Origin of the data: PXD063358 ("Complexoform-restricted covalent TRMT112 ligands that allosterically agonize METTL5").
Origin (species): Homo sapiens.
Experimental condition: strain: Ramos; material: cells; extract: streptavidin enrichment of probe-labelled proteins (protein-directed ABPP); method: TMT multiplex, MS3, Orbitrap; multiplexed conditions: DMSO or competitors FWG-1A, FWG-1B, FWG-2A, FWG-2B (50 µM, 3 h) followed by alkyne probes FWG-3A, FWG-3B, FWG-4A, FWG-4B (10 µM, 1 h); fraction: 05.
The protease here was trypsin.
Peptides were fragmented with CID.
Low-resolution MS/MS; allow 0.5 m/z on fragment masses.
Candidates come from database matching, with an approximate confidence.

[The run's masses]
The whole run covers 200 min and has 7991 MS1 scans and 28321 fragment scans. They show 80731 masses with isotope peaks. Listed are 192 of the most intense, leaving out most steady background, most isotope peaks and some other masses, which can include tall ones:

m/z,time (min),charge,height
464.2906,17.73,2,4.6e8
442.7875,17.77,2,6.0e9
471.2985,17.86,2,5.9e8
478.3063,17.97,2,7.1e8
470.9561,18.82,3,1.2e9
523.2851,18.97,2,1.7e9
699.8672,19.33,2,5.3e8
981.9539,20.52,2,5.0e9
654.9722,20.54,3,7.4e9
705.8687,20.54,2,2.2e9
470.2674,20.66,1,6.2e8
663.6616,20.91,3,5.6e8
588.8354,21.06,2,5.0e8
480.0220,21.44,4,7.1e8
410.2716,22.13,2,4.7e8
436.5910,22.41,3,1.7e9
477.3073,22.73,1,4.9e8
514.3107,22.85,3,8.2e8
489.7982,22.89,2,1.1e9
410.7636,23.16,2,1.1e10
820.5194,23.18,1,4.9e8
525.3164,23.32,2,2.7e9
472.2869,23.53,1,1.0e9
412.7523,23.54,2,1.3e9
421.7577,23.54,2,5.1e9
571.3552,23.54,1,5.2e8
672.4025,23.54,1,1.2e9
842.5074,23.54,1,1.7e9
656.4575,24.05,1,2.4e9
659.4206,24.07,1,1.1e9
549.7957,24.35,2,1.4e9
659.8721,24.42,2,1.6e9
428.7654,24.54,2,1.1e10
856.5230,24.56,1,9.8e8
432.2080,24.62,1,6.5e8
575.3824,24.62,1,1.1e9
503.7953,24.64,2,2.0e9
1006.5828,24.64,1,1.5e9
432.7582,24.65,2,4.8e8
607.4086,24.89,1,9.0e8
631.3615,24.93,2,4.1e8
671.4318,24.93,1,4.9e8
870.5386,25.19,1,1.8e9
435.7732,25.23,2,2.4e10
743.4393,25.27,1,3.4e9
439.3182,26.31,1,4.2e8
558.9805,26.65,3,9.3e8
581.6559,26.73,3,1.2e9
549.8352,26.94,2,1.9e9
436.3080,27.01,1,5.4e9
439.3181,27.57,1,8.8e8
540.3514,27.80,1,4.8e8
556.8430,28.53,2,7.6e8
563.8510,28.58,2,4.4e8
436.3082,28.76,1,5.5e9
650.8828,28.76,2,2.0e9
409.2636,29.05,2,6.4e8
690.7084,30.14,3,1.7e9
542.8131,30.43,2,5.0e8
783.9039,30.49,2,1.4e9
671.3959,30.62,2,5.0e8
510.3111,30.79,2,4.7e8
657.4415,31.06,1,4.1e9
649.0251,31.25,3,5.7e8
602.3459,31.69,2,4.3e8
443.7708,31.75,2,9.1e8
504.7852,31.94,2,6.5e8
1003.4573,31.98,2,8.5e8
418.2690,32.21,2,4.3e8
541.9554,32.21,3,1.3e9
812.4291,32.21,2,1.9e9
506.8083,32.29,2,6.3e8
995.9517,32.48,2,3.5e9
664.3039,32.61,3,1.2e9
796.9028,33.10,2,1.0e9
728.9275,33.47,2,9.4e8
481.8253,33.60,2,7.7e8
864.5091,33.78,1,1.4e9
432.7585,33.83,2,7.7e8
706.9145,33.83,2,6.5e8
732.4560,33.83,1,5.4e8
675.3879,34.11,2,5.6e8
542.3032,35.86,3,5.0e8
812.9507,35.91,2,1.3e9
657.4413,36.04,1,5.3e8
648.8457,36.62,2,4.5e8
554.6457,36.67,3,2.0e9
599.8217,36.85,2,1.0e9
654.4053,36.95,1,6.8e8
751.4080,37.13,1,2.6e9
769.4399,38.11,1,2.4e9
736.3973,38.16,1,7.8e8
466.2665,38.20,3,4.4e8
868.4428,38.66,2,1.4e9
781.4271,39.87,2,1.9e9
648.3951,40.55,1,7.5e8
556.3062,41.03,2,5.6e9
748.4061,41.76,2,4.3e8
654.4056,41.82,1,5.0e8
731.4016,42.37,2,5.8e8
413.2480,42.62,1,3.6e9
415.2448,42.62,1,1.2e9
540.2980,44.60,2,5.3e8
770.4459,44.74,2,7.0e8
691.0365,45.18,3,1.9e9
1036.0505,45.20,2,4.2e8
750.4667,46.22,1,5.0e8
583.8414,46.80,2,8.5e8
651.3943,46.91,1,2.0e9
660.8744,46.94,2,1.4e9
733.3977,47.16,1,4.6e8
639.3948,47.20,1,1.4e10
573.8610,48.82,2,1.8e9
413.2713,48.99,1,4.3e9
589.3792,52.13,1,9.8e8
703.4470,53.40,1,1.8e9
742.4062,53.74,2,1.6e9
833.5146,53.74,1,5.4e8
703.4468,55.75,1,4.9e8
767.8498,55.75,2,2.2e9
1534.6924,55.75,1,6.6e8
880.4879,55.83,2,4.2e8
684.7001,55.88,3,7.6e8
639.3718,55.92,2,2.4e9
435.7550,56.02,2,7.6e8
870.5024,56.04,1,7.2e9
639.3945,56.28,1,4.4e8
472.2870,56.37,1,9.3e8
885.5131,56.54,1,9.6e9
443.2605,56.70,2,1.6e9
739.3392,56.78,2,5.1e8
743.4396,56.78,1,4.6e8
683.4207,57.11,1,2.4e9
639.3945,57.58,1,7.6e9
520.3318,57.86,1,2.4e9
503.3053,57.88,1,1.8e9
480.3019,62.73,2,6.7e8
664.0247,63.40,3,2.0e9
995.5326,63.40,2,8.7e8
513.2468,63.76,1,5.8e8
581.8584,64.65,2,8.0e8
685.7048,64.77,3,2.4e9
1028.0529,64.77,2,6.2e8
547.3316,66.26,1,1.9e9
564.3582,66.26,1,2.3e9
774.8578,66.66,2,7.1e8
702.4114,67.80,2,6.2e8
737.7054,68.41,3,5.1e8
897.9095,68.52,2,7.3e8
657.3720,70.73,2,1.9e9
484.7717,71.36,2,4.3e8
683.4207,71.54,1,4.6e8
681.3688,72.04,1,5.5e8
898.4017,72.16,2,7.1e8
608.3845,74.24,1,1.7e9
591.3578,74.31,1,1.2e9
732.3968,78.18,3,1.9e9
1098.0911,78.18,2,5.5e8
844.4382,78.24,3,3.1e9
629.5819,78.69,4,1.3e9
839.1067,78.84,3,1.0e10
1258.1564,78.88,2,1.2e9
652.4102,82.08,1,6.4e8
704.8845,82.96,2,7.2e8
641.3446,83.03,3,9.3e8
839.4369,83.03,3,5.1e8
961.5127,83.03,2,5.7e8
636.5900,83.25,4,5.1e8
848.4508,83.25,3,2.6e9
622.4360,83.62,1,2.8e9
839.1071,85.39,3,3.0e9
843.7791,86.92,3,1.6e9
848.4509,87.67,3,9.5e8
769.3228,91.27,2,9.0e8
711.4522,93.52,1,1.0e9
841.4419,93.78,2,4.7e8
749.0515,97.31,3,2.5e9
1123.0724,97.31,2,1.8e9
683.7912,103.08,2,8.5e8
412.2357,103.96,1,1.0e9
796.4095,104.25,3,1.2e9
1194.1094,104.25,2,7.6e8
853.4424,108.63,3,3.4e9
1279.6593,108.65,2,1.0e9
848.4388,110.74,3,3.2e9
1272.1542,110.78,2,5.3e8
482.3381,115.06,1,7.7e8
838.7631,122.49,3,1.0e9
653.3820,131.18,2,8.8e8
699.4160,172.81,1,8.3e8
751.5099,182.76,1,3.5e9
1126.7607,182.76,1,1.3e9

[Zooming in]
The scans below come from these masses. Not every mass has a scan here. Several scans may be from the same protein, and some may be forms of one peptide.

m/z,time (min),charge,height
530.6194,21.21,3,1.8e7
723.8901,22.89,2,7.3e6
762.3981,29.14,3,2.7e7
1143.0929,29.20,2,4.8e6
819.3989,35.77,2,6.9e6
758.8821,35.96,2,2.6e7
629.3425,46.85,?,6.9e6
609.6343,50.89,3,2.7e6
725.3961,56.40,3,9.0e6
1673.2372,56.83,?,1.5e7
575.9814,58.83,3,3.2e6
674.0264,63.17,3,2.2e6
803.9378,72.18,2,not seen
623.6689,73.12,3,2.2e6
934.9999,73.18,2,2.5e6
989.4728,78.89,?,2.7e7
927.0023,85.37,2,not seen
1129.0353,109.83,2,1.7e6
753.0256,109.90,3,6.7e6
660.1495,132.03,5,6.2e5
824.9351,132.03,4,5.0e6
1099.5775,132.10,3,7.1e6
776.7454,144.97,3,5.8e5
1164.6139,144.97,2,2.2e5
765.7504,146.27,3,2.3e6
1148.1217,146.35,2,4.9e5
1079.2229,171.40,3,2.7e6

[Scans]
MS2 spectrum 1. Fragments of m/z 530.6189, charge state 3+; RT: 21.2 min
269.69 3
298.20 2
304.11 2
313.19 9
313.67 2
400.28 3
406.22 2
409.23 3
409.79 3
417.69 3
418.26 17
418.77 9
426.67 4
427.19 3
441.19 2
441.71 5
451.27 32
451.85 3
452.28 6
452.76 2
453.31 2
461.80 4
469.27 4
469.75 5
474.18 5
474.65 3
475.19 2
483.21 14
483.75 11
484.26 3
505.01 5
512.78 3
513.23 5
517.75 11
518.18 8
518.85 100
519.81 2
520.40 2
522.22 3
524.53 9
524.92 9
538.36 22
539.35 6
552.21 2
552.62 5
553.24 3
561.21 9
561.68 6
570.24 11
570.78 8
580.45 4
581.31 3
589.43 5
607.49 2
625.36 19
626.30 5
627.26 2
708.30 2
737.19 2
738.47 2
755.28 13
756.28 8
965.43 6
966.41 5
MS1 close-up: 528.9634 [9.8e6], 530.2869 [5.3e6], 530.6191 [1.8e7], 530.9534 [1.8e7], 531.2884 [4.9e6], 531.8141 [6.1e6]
Best hit: SHISDQSPLSSK(tmtpro)
Confidence: almost certain, 99%
From: Lamina-associated polypeptide 2, isoform alpha (TMPO, P42166)
Peaks accounted for: y3++ = 313.19; b8++ = 426.67; y1+ = 451.27; y6++ = 461.80; b9++ = 483.21; b10-H2O++ = 517.75; b5-H2O+ = 522.22; parent-H2O+++ = 524.92; y2+ = 538.36; y2+ isotope = 539.35; b11-H2O++ = 561.21; b11++ = 570.24; y3+ = 625.36; y3+ isotope = 626.30; y4+ = 738.47; b7+ = 755.28; b7+ isotope = 756.28; b9+ = 965.43

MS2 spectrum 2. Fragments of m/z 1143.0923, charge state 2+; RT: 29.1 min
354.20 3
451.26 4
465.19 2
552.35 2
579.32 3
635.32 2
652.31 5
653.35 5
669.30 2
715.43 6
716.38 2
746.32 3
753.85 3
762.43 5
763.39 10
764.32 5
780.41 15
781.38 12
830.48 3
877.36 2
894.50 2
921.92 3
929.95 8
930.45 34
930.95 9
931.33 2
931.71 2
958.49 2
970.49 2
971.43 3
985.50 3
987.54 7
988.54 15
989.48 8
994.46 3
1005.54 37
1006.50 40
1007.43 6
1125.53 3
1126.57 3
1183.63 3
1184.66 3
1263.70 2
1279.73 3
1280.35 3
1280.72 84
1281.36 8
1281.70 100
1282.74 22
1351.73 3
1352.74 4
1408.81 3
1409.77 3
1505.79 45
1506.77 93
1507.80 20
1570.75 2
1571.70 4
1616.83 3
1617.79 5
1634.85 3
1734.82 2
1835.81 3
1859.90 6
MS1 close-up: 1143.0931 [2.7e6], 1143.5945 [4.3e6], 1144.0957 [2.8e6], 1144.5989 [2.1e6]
Best hit: IGQQPQQPGAPPQQDYTK(tmtpro)
Confidence: almost certain, 99%
From: Far upstream element-binding protein 2 (KHSRP, Q92945)
Peaks accounted for: y1+ = 451.26; y2+ = 552.35; b6-NH3+ = 635.32; b6+ = 652.31; y3+ = 715.43; y3+ isotope = 716.38; b7-H2O+ = 762.43; b7-NH3+ = 763.39; b7-NH3+ isotope = 764.32; b7+ = 780.41; y4+ = 830.48; b8+ = 877.36; y14++ = 930.45; y5+ = 958.49; b10-H2O+ = 987.54; b10-NH3+ = 988.54; b10-NH3+ isotope = 989.48; b10+ = 1005.54; y7+ = 1183.63; y7+ isotope = 1184.66; y8-NH3+ = 1263.70; y8+ = 1280.72; y9+ = 1351.73; y10+ = 1408.81; y10+ isotope = 1409.77; y11+ = 1505.79; b15+ = 1570.75; y12-NH3+ = 1616.83

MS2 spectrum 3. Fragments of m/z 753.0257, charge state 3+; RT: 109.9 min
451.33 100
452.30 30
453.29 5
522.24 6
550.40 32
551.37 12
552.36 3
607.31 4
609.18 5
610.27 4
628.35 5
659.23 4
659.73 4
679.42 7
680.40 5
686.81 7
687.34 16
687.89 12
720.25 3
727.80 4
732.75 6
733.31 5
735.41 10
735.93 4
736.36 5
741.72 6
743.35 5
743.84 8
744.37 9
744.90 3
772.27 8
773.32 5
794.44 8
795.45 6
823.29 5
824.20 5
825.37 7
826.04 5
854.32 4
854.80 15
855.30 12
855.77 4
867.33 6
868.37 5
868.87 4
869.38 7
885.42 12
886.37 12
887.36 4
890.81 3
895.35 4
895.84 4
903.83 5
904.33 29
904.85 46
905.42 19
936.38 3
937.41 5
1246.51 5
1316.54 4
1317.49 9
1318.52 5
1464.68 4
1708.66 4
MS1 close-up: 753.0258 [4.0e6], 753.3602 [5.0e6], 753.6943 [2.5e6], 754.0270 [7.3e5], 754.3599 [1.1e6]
Best hit: TYDAASYIC(cam)EAAFDEVK(tmtpro)
Confidence: almost certain, 99%
From: Lamina-associated polypeptide 2, isoform alpha (TMPO, P42166)
Peaks accounted for: y1+ = 451.33; y1+ isotope = 452.30; b5+ = 522.24; y2+ = 550.40; y2+ isotope = 551.37; b6+ = 609.18; y3+ = 679.42; y9++ = 686.81; y10++ = 743.35; a7+ = 744.37; b7+ = 772.27; y4+ = 794.44; b15++ = 854.80; b8+ = 885.42; y13++ or b16++ = 904.33; b12+ = 1316.54

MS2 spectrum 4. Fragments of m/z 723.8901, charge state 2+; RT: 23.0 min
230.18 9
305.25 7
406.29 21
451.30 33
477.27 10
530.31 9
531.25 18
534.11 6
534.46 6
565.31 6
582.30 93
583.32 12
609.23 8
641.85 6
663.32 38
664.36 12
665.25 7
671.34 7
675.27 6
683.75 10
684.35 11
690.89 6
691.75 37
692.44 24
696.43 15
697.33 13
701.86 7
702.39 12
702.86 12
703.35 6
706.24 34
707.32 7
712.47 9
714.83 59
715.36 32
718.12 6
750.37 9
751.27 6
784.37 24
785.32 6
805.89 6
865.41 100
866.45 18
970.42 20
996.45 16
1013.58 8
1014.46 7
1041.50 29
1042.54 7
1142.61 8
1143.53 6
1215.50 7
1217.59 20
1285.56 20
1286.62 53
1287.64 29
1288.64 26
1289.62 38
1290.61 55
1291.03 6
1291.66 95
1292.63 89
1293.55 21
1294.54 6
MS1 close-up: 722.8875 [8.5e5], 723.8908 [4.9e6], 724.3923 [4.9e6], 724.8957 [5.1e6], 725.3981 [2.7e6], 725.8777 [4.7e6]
Best hit: (tmtpro)-TAGESDMK(tmtpro)
Confidence: almost certain, 99%
From: Very long chain fatty acid elongase 5 (ELOVL5, Q9NYP7)
Peaks accounted for: b1+ = 406.29; y1+ = 451.30; b2+ = 477.27; b3+ = 534.46; y2-NH3+ = 565.31; y2+ = 582.30; y2+ isotope = 583.32; b4+ = 663.32; b4+ isotope = 664.36; y3+ = 697.33; parent-H2O++ = 714.83; b5+ = 750.37; y4+ = 784.37; y4+ isotope = 785.32; b6+ = 865.41; b6+ isotope = 866.45; y6+ = 970.42; b7+ = 996.45; y7+ = 1041.50; y7+ isotope = 1042.54

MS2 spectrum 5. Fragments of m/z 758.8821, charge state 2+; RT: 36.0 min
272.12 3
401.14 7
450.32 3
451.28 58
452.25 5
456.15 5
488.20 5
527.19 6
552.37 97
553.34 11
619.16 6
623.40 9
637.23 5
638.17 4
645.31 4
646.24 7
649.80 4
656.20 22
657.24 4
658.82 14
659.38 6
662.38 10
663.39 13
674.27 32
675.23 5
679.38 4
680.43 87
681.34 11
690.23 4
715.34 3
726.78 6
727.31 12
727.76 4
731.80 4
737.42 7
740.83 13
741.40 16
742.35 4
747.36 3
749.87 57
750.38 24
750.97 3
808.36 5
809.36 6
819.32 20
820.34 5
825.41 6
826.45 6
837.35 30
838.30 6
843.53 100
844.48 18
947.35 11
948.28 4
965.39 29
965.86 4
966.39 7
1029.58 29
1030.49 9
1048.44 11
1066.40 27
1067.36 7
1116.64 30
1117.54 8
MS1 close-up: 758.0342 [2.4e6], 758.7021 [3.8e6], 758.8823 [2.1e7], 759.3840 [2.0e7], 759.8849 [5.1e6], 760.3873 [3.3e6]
Best hit: AEAESWYQTK(tmtpro)
Confidence: almost certain, 99%
From: Keratin, type II cytoskeletal 6A (KRT6A, P02538) (or a close relative), a common contaminant
Peaks accounted for: b3+ = 272.12; b4+ = 401.14; y1+ = 451.28; y1+ isotope = 452.25; b5+ = 488.20; y2+ = 552.37; y2+ isotope = 553.34; y7++ = 623.40; a6+ = 646.24; b6-H2O+ = 656.20; b6-H2O+ isotope = 657.24; y8++ = 658.82; y3-H2O+ = 662.38; y3-NH3+ = 663.39; b6+ = 674.27; b6+ isotope = 675.23; y3+ = 680.43; y3+ isotope = 681.34; parent-H2O++ = 749.87; a7+ = 809.36; b7-H2O+ = 819.32; b7-H2O+ isotope = 820.34; y4-H2O+ = 825.41; b7+ = 837.35; b7+ isotope = 838.30; y4+ = 843.53; y4+ isotope = 844.48; b8-H2O+ = 947.35; b8+ = 965.39; y5+ = 1029.58; y5+ isotope = 1030.49; b9-H2O+ = 1048.44; b9+ = 1066.40; b9+ isotope = 1067.36; y6+ = 1116.64; y6+ isotope = 1117.54

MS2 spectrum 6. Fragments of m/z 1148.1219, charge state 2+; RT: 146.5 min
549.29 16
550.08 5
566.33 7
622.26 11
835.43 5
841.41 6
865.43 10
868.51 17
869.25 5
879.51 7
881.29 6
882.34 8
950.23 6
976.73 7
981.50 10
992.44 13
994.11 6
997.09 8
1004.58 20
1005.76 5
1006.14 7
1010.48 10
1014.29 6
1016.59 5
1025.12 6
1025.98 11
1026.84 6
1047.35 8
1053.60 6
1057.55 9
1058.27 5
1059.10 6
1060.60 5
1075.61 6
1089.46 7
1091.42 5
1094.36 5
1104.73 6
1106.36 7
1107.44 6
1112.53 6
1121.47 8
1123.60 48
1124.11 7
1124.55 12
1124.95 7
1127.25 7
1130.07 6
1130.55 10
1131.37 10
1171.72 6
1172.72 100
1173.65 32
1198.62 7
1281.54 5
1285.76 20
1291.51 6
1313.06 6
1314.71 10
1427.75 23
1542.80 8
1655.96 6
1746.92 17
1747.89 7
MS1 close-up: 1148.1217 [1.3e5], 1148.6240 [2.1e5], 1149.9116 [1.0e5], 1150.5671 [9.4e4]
Best hit: EDPANILQELPAPLLDDK(tmtpro)
Confidence: almost certain, 99%
From: Elongator complex protein 4 (ELP4, Q96EB1)
Peaks accounted for: y2-NH3+ = 549.29; y2+ = 566.33; b6-H2O+ = 622.26; b8+ = 881.29; b9-H2O+ = 992.44; y6+ = 1004.58; y6+ isotope = 1005.76; b9+ = 1010.48; y16++ = 1025.98; y7-H2O+ = 1057.55; y7+ = 1075.61; b10+ = 1123.60; y8+ = 1172.72; y8+ isotope = 1173.65; y9+ = 1285.76; b12+ = 1291.51; y11+ = 1542.80; y12+ = 1655.96

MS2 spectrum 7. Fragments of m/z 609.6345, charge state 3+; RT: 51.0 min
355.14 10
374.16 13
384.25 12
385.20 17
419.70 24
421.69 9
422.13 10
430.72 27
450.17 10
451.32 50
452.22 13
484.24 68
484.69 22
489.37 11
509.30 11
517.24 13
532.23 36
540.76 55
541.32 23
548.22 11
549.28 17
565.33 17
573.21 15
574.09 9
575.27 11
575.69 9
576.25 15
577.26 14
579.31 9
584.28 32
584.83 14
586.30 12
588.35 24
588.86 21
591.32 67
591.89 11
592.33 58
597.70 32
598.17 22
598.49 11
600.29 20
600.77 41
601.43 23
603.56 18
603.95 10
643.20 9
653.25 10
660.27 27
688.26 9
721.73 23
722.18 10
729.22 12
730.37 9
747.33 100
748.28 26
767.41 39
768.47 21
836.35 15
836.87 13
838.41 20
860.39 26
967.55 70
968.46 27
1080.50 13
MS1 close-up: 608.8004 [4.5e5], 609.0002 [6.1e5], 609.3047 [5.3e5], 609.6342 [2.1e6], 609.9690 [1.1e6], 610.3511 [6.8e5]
Best hit: (tmtpro)-ALYDAELSQM(ox)QTH
Confidence: almost certain, 99%
From: Keratin, type II cytoskeletal 6A (KRT6A, P02538) (or a close relative), a common contaminant
Peaks accounted for: y6++ = 374.16; y3+ = 385.20; y7++ = 430.72; b6++ = 484.24; b2+ = 489.37; y4+ = 532.23; b7++ = 540.76; b8++ = 584.28; y10++ = 588.35; parent-H2O+++ = 603.95; y5-NH3+ = 643.20; y5+ = 660.27; y6+ = 747.33; y6+ isotope = 748.28; b4+ = 767.41; b4+ isotope = 768.47; b12++ = 836.35; b5+ = 838.41; y7+ = 860.39; b6+ = 967.55; b6+ isotope = 968.46; b7+ = 1080.50

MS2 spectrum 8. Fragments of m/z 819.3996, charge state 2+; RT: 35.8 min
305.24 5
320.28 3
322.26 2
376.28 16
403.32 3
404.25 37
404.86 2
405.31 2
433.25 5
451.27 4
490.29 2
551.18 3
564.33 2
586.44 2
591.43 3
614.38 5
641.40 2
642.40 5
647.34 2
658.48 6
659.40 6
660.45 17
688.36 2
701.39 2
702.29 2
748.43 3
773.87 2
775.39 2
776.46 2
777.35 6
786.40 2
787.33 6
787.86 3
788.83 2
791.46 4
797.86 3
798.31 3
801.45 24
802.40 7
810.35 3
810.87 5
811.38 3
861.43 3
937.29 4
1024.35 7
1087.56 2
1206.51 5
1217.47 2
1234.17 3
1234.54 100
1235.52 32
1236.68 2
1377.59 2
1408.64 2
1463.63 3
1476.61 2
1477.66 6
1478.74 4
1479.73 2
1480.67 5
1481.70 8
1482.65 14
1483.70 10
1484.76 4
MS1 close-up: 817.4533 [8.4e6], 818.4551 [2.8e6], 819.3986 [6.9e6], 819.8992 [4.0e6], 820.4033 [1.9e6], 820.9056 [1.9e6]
Best hit: (tmtpro)-VPISC(cam)PEC(cam)SER
Confidence: almost certain, 99%
From: E3 ubiquitin-protein ligase RNF19B (RNF19B, Q6ZMZ0)
Peaks accounted for: a1+ = 376.28; b1+ = 404.25; y4+ = 551.18; a3+ = 586.44; b3+ = 614.38; b4+ = 701.39; y6+ = 777.35; parent-H2O++ = 810.35; b5+ = 861.43; y7+ = 937.29; y8+ = 1024.35; b7+ = 1087.56; y10-NH3+ = 1217.47; y10+ = 1234.54; y10+ isotope = 1235.52; b10+ = 1463.63

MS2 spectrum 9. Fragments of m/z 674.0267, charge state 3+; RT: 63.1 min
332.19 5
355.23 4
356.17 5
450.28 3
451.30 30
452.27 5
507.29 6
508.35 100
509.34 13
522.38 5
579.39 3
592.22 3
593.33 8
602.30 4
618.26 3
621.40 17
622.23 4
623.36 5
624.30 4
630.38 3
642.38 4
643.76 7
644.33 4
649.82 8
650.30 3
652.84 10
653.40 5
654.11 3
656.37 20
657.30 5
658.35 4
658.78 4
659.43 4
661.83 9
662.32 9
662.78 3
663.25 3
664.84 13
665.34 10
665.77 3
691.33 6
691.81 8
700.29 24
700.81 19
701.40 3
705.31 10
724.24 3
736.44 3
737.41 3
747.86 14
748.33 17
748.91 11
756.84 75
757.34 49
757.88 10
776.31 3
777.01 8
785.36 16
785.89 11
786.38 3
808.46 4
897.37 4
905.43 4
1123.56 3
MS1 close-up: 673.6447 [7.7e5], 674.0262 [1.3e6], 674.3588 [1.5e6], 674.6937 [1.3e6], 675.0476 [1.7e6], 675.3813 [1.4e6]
Best hit: HLNQGTDEDIYLLGK(tmtpro)
Confidence: about even, 50%
From: Beta-galactoside alpha-2,6-sialyltransferase 1 (ST6GAL1, P15907), if the peptide is right
Peaks accounted for: y1+ = 451.30; y1+ isotope = 452.27; y2+ = 508.35; y2+ isotope = 509.34; y3+ = 621.40; y3+ isotope = 622.23; b11++ = 643.76; b12++ = 700.29; b13-H2O++ = 747.86; b13++ = 756.84; b14++ = 785.36; b10+ = 1123.56

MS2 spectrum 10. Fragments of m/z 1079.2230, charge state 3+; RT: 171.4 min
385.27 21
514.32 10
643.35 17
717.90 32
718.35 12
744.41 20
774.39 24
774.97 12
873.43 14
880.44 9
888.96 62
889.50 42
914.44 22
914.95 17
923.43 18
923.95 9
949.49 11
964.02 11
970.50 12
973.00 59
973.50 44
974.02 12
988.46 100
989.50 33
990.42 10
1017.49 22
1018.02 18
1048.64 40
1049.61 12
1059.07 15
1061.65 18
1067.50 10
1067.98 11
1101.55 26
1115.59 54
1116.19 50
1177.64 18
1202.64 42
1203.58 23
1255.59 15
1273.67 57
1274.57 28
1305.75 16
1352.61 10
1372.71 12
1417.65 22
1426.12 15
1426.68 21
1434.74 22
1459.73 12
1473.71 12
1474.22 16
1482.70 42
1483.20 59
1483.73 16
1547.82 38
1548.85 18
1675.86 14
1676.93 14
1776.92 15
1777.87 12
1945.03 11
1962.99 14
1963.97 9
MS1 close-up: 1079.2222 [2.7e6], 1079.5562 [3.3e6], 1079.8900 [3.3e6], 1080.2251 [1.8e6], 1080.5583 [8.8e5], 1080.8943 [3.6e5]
Best hit: (tmtpro)-VMVDSLVEQEIQTSVATLDETEELPR
Confidence: almost certain, 99%
From: Nuclear pore complex protein Nup107 (NUP107, P57740)
Peaks accounted for: y3+ = 385.27; y4+ = 514.32; y5+ = 643.35; b10++ = 717.90; y6+ = 744.41; b11++ = 774.39; y7+ = 873.43; b13++ = 888.96; b14-H2O++ = 923.43; b6+ = 949.49; y8-H2O+ = 970.50; b15-H2O++ = 973.00; y8+ = 988.46; y8+ isotope = 989.50; b16++ = 1017.49; b7+ = 1048.64; b7+ isotope = 1049.61; b17-H2O++ = 1059.07; b17++ = 1067.98; y9+ = 1101.55; b18-H2O++ = 1115.59; b8+ = 1177.64; y10+ = 1202.64; y10+ isotope = 1203.58; y11-H2O+ = 1255.59; y11+ = 1273.67; y11+ isotope = 1274.57; b9+ = 1305.75; b22-H2O++ = 1352.61; y12+ = 1372.71; b23++ = 1426.68; b10+ = 1434.74; y13+ = 1459.73; b24-H2O++ = 1473.71; b24++ = 1483.20; b11+ = 1547.82; b11+ isotope = 1548.85; b12+ = 1675.86; b12+ isotope = 1676.93; b13+ = 1776.92; b13+ isotope = 1777.87; b15-H2O+ = 1945.03; b15+ = 1962.99; b15+ isotope = 1963.97

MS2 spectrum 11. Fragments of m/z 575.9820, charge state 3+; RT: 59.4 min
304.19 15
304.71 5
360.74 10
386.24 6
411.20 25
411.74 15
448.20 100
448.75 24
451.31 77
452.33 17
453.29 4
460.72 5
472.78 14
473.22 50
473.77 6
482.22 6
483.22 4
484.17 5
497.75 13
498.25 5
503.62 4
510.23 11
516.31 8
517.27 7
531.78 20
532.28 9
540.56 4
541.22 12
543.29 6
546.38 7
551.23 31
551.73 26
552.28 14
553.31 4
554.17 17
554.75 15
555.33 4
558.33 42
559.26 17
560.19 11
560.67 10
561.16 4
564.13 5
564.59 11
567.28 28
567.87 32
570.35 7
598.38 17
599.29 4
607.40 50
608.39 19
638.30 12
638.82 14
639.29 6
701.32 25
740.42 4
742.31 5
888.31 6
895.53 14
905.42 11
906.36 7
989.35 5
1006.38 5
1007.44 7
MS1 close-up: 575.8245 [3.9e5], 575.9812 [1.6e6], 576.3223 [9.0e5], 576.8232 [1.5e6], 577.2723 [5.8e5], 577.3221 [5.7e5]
Best hit: not identified

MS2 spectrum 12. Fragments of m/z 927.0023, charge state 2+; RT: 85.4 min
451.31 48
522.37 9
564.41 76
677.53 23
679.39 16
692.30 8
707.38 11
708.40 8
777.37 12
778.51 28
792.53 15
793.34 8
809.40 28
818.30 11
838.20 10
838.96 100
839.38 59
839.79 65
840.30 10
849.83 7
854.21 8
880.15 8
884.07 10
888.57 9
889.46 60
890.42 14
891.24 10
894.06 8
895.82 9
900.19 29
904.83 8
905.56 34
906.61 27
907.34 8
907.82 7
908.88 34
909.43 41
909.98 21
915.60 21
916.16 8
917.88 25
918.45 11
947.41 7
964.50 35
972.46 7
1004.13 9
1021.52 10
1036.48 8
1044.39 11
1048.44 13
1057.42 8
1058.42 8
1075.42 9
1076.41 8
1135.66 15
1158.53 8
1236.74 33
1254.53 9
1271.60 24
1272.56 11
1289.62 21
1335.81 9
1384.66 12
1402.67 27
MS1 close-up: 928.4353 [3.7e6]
Best hit: DASLMVTNDGATILK(tmtpro)
Confidence: almost certain, 99%
From: T-complex protein 1 subunit beta (CCT2, P78371)
Peaks accounted for: y1+ = 451.31; y2+ = 564.41; y3+ = 677.53; y4+ = 778.51; y6-H2O+ = 888.57; y6+ = 906.61; parent-H2O++ = 917.88; b9+ = 947.41; y7+ = 1021.52; b11-H2O+ = 1057.42; b11-NH3+ = 1058.42; b11+ = 1075.42; b11+ isotope = 1076.41; y8+ = 1135.66; b12-H2O+ = 1158.53; y9+ = 1236.74; b13-H2O+ = 1271.60; b13+ = 1289.62; y10+ = 1335.81; b14-H2O+ = 1384.66; b14+ = 1402.67

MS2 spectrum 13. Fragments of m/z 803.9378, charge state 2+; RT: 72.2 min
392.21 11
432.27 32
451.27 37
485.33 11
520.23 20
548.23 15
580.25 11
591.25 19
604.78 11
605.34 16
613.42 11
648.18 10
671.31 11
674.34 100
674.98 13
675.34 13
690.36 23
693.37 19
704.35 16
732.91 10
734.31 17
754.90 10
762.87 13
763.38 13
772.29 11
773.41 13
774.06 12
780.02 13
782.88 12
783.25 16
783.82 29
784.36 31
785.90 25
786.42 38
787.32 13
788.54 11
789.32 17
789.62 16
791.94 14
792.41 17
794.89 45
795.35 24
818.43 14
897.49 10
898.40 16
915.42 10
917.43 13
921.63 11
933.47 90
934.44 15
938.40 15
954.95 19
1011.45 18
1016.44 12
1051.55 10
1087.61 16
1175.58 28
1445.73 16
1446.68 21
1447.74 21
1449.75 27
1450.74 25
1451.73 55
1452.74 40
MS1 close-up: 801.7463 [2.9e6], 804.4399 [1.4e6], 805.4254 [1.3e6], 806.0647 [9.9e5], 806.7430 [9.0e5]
Best hit: (tmtpro)-SQAVQDLESLGR
Confidence: almost certain, 99%
From: ZZ-type zinc finger-containing protein 3 (ZZZ3, Q8IYH5)
Peaks accounted for: b1+ = 392.21; y4+ = 432.27; b2+ = 520.23; b3+ = 591.25; y6+ = 674.34; b4+ = 690.36; y7+ = 789.32; parent-H2O++ = 794.89; b5+ = 818.43; b6-H2O+ = 915.42; y8+ = 917.43; b6+ = 933.47; b6+ isotope = 934.44; y9+ = 1016.44; y10+ = 1087.61; b8+ = 1175.58

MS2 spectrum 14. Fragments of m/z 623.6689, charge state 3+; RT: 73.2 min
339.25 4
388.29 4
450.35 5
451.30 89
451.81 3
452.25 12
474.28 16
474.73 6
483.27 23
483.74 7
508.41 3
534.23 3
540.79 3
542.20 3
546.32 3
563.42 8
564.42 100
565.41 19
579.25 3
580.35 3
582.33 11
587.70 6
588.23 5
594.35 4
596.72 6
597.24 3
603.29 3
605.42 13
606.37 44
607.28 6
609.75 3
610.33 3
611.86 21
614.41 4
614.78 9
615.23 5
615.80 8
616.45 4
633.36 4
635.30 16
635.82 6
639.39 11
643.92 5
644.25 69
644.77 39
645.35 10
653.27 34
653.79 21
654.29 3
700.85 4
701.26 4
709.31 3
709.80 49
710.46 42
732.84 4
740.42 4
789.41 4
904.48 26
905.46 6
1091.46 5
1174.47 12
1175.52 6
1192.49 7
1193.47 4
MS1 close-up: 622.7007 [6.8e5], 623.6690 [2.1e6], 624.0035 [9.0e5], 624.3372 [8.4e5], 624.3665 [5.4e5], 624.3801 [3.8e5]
Relative to scan 12, the neutral mass is about 15.99 Da heavier. The peaks in common include scan 12's y1+ and y2+. Shifted by that mass: that scan's b11+ to 1091.46.
Best hit: DASLM(ox)VTNDGATILK(tmtpro)
Confidence: highly likely, 85%
From: T-complex protein 1 subunit beta (CCT2, P78371)
Peaks accounted for: y1+ = 451.30; b5+ = 534.23; y2+ = 564.42; y2+ isotope = 565.41; b12++ = 596.72; a6+ = 605.42; b6-H2O+ = 615.23; b6+ = 633.36; b13-H2O++ = 644.25; b13++ = 653.27; b14++ = 709.80; b11+ = 1091.46; b12-H2O+ = 1174.47; b12+ = 1192.49; b12+ isotope = 1193.47

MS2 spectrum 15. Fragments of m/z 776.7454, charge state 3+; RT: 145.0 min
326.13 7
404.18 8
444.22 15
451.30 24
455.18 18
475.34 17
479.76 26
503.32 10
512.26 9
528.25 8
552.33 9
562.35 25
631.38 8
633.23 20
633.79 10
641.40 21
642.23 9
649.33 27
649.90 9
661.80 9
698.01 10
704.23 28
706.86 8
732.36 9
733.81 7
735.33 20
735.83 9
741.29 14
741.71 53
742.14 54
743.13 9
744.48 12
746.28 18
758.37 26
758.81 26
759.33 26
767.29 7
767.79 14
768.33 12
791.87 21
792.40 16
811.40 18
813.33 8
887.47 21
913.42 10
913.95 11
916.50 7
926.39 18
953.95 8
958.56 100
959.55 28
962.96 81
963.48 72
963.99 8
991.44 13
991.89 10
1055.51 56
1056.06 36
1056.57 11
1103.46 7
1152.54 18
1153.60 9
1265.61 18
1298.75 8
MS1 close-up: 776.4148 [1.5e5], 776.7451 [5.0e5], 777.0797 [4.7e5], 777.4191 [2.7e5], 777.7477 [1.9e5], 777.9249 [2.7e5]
Best hit: (tmtpro)-GLSPLDAPELDGLDQVGQIS
Confidence: almost certain, 99%
From: Liprin-beta-2 (PPFIBP2, Q8ND30)
Peaks accounted for: y4+ = 404.18; b2+ = 475.34; y5+ = 503.32; b3+ = 562.35; y6+ or a4+ = 631.38; b4-H2O+ = 641.40; b4-H2O+ isotope = 642.23; b10++ = 649.33; b11-H2O++ = 698.01; b11++ = 706.86; b12++ = 735.33; a5+ = 744.48; y7+ = 746.28; b13++ = 791.87; b6+ = 887.47; b15++ = 913.95; y9+ = 916.50; b16-H2O++ = 953.95; b7+ = 958.56; b7+ isotope = 959.55; b16++ = 962.96; b17++ = 991.44; b18++ or b8+ = 1055.51

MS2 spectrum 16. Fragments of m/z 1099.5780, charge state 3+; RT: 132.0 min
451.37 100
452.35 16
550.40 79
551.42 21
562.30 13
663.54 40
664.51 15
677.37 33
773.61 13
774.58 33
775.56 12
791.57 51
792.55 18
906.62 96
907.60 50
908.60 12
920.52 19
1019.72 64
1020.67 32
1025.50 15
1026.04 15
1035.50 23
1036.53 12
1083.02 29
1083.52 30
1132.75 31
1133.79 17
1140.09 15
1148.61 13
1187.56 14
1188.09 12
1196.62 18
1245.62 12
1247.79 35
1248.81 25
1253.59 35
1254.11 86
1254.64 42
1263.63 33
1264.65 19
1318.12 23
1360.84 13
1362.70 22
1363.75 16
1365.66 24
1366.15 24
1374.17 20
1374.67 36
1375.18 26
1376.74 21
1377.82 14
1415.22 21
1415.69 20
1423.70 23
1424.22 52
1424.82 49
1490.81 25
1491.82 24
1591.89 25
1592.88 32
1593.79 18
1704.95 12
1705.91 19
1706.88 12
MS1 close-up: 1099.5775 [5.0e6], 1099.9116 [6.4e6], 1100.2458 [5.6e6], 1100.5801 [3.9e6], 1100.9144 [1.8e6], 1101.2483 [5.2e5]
Best hit: QEDK(tmtpro)DDLDVTELTNEDLLDQLVK(tmtpro)
Confidence: almost certain, 99%
From: Lamina-associated polypeptide 2, isoform alpha (TMPO, P42166)
Peaks accounted for: y1+ = 451.37; y1+ isotope = 452.35; y2+ = 550.40; y2+ isotope = 551.42; y3+ = 663.54; y3+ isotope = 664.51; y4-H2O+ = 773.61; y4-NH3+ = 774.58; y4-NH3+ isotope = 775.56; y4+ = 791.57; y4+ isotope = 792.55; y5+ = 906.62; y5+ isotope = 907.60; b5+ = 920.52; y6+ = 1019.72; y6+ isotope = 1020.67; b15++ = 1025.50; b6+ = 1035.50; b6+ isotope = 1036.53; b16++ = 1083.02; y7+ = 1132.75; y7+ isotope = 1133.79; b7+ = 1148.61; b8-H2O+ = 1245.62; y8+ = 1247.79; y8+ isotope = 1248.81; b19++ = 1253.59; b8+ = 1263.63; b8+ isotope = 1264.65; b20++ = 1318.12; b9+ = 1362.70; b9+ isotope = 1363.75; b21++ = 1374.67; y9+ = 1376.74; y9+ isotope = 1377.82; b22++ = 1423.70; y10+ = 1490.81; y10+ isotope = 1491.82; y11+ = 1591.89; b11+ = 1592.88; b11+ isotope = 1593.79; y12+ = 1704.95; b12+ = 1705.91; b12+ isotope = 1706.88

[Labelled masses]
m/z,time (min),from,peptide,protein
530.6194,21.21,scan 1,SHISDQSPLSSK(tmtpro),TMPO
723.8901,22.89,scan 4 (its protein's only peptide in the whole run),(tmtpro)-TAGESDMK(tmtpro),ELOVL5 (rests on one peptide)
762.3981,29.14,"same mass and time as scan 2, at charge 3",IGQQPQQPGAPPQQDYTK(tmtpro),KHSRP
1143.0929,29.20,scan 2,IGQQPQQPGAPPQQDYTK(tmtpro),KHSRP
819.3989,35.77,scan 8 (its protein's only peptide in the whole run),(tmtpro)-VPISC(cam)PEC(cam)SER,RNF19B (rests on one peptide)
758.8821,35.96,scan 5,AEAESWYQTK(tmtpro),"KRT6A (or a close relative), a contaminant"
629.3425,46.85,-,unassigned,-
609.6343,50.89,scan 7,(tmtpro)-ALYDAELSQM(ox)QTH,"KRT6A (or a close relative), a contaminant"
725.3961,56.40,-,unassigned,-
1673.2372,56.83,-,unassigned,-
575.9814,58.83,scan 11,unassigned,-
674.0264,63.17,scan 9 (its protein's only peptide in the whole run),HLNQGTDEDIYLLGK(tmtpro) (uncertain),"ST6GAL1, if the peptide is right (rests on one peptide)"
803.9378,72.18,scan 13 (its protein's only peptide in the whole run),(tmtpro)-SQAVQDLESLGR,ZZZ3 (rests on one peptide)
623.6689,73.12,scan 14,DASLM(ox)VTNDGATILK(tmtpro),CCT2
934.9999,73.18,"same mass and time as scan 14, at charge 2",DASLM(ox)VTNDGATILK(tmtpro),CCT2
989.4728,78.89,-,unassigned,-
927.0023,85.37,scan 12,DASLMVTNDGATILK(tmtpro),CCT2
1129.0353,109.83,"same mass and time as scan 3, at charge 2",TYDAASYIC(cam)EAAFDEVK(tmtpro),TMPO
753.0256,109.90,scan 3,TYDAASYIC(cam)EAAFDEVK(tmtpro),TMPO
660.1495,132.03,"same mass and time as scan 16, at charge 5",QEDK(tmtpro)DDLDVTELTNEDLLDQLVK(tmtpro),TMPO
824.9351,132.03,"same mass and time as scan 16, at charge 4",QEDK(tmtpro)DDLDVTELTNEDLLDQLVK(tmtpro),TMPO
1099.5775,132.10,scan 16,QEDK(tmtpro)DDLDVTELTNEDLLDQLVK(tmtpro),TMPO
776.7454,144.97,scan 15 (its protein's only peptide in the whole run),(tmtpro)-GLSPLDAPELDGLDQVGQIS,PPFIBP2 (rests on one peptide)
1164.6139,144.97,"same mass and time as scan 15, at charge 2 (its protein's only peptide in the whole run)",(tmtpro)-GLSPLDAPELDGLDQVGQIS,PPFIBP2 (rests on one peptide)
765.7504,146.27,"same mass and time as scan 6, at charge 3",EDPANILQELPAPLLDDK(tmtpro),ELP4
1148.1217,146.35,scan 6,EDPANILQELPAPLLDDK(tmtpro),ELP4
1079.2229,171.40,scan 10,(tmtpro)-VMVDSLVEQEIQTSVATLDETEELPR,NUP107

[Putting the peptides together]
- Scans 1, 3 and 16: 3 peptides of Lamina-associated polypeptide 2, isoform alpha (TMPO, P42166). These scans cover residues 104-126, 345-356 and 621-637 of its 694 residues.
- Scans 5 and 7: 2 peptides of Keratin, type II cytoskeletal 6A (KRT6A, P02538), a common contaminant. These scans cover residues 300-312 and 350-359 of its 564 residues. Each could also come from a close relative.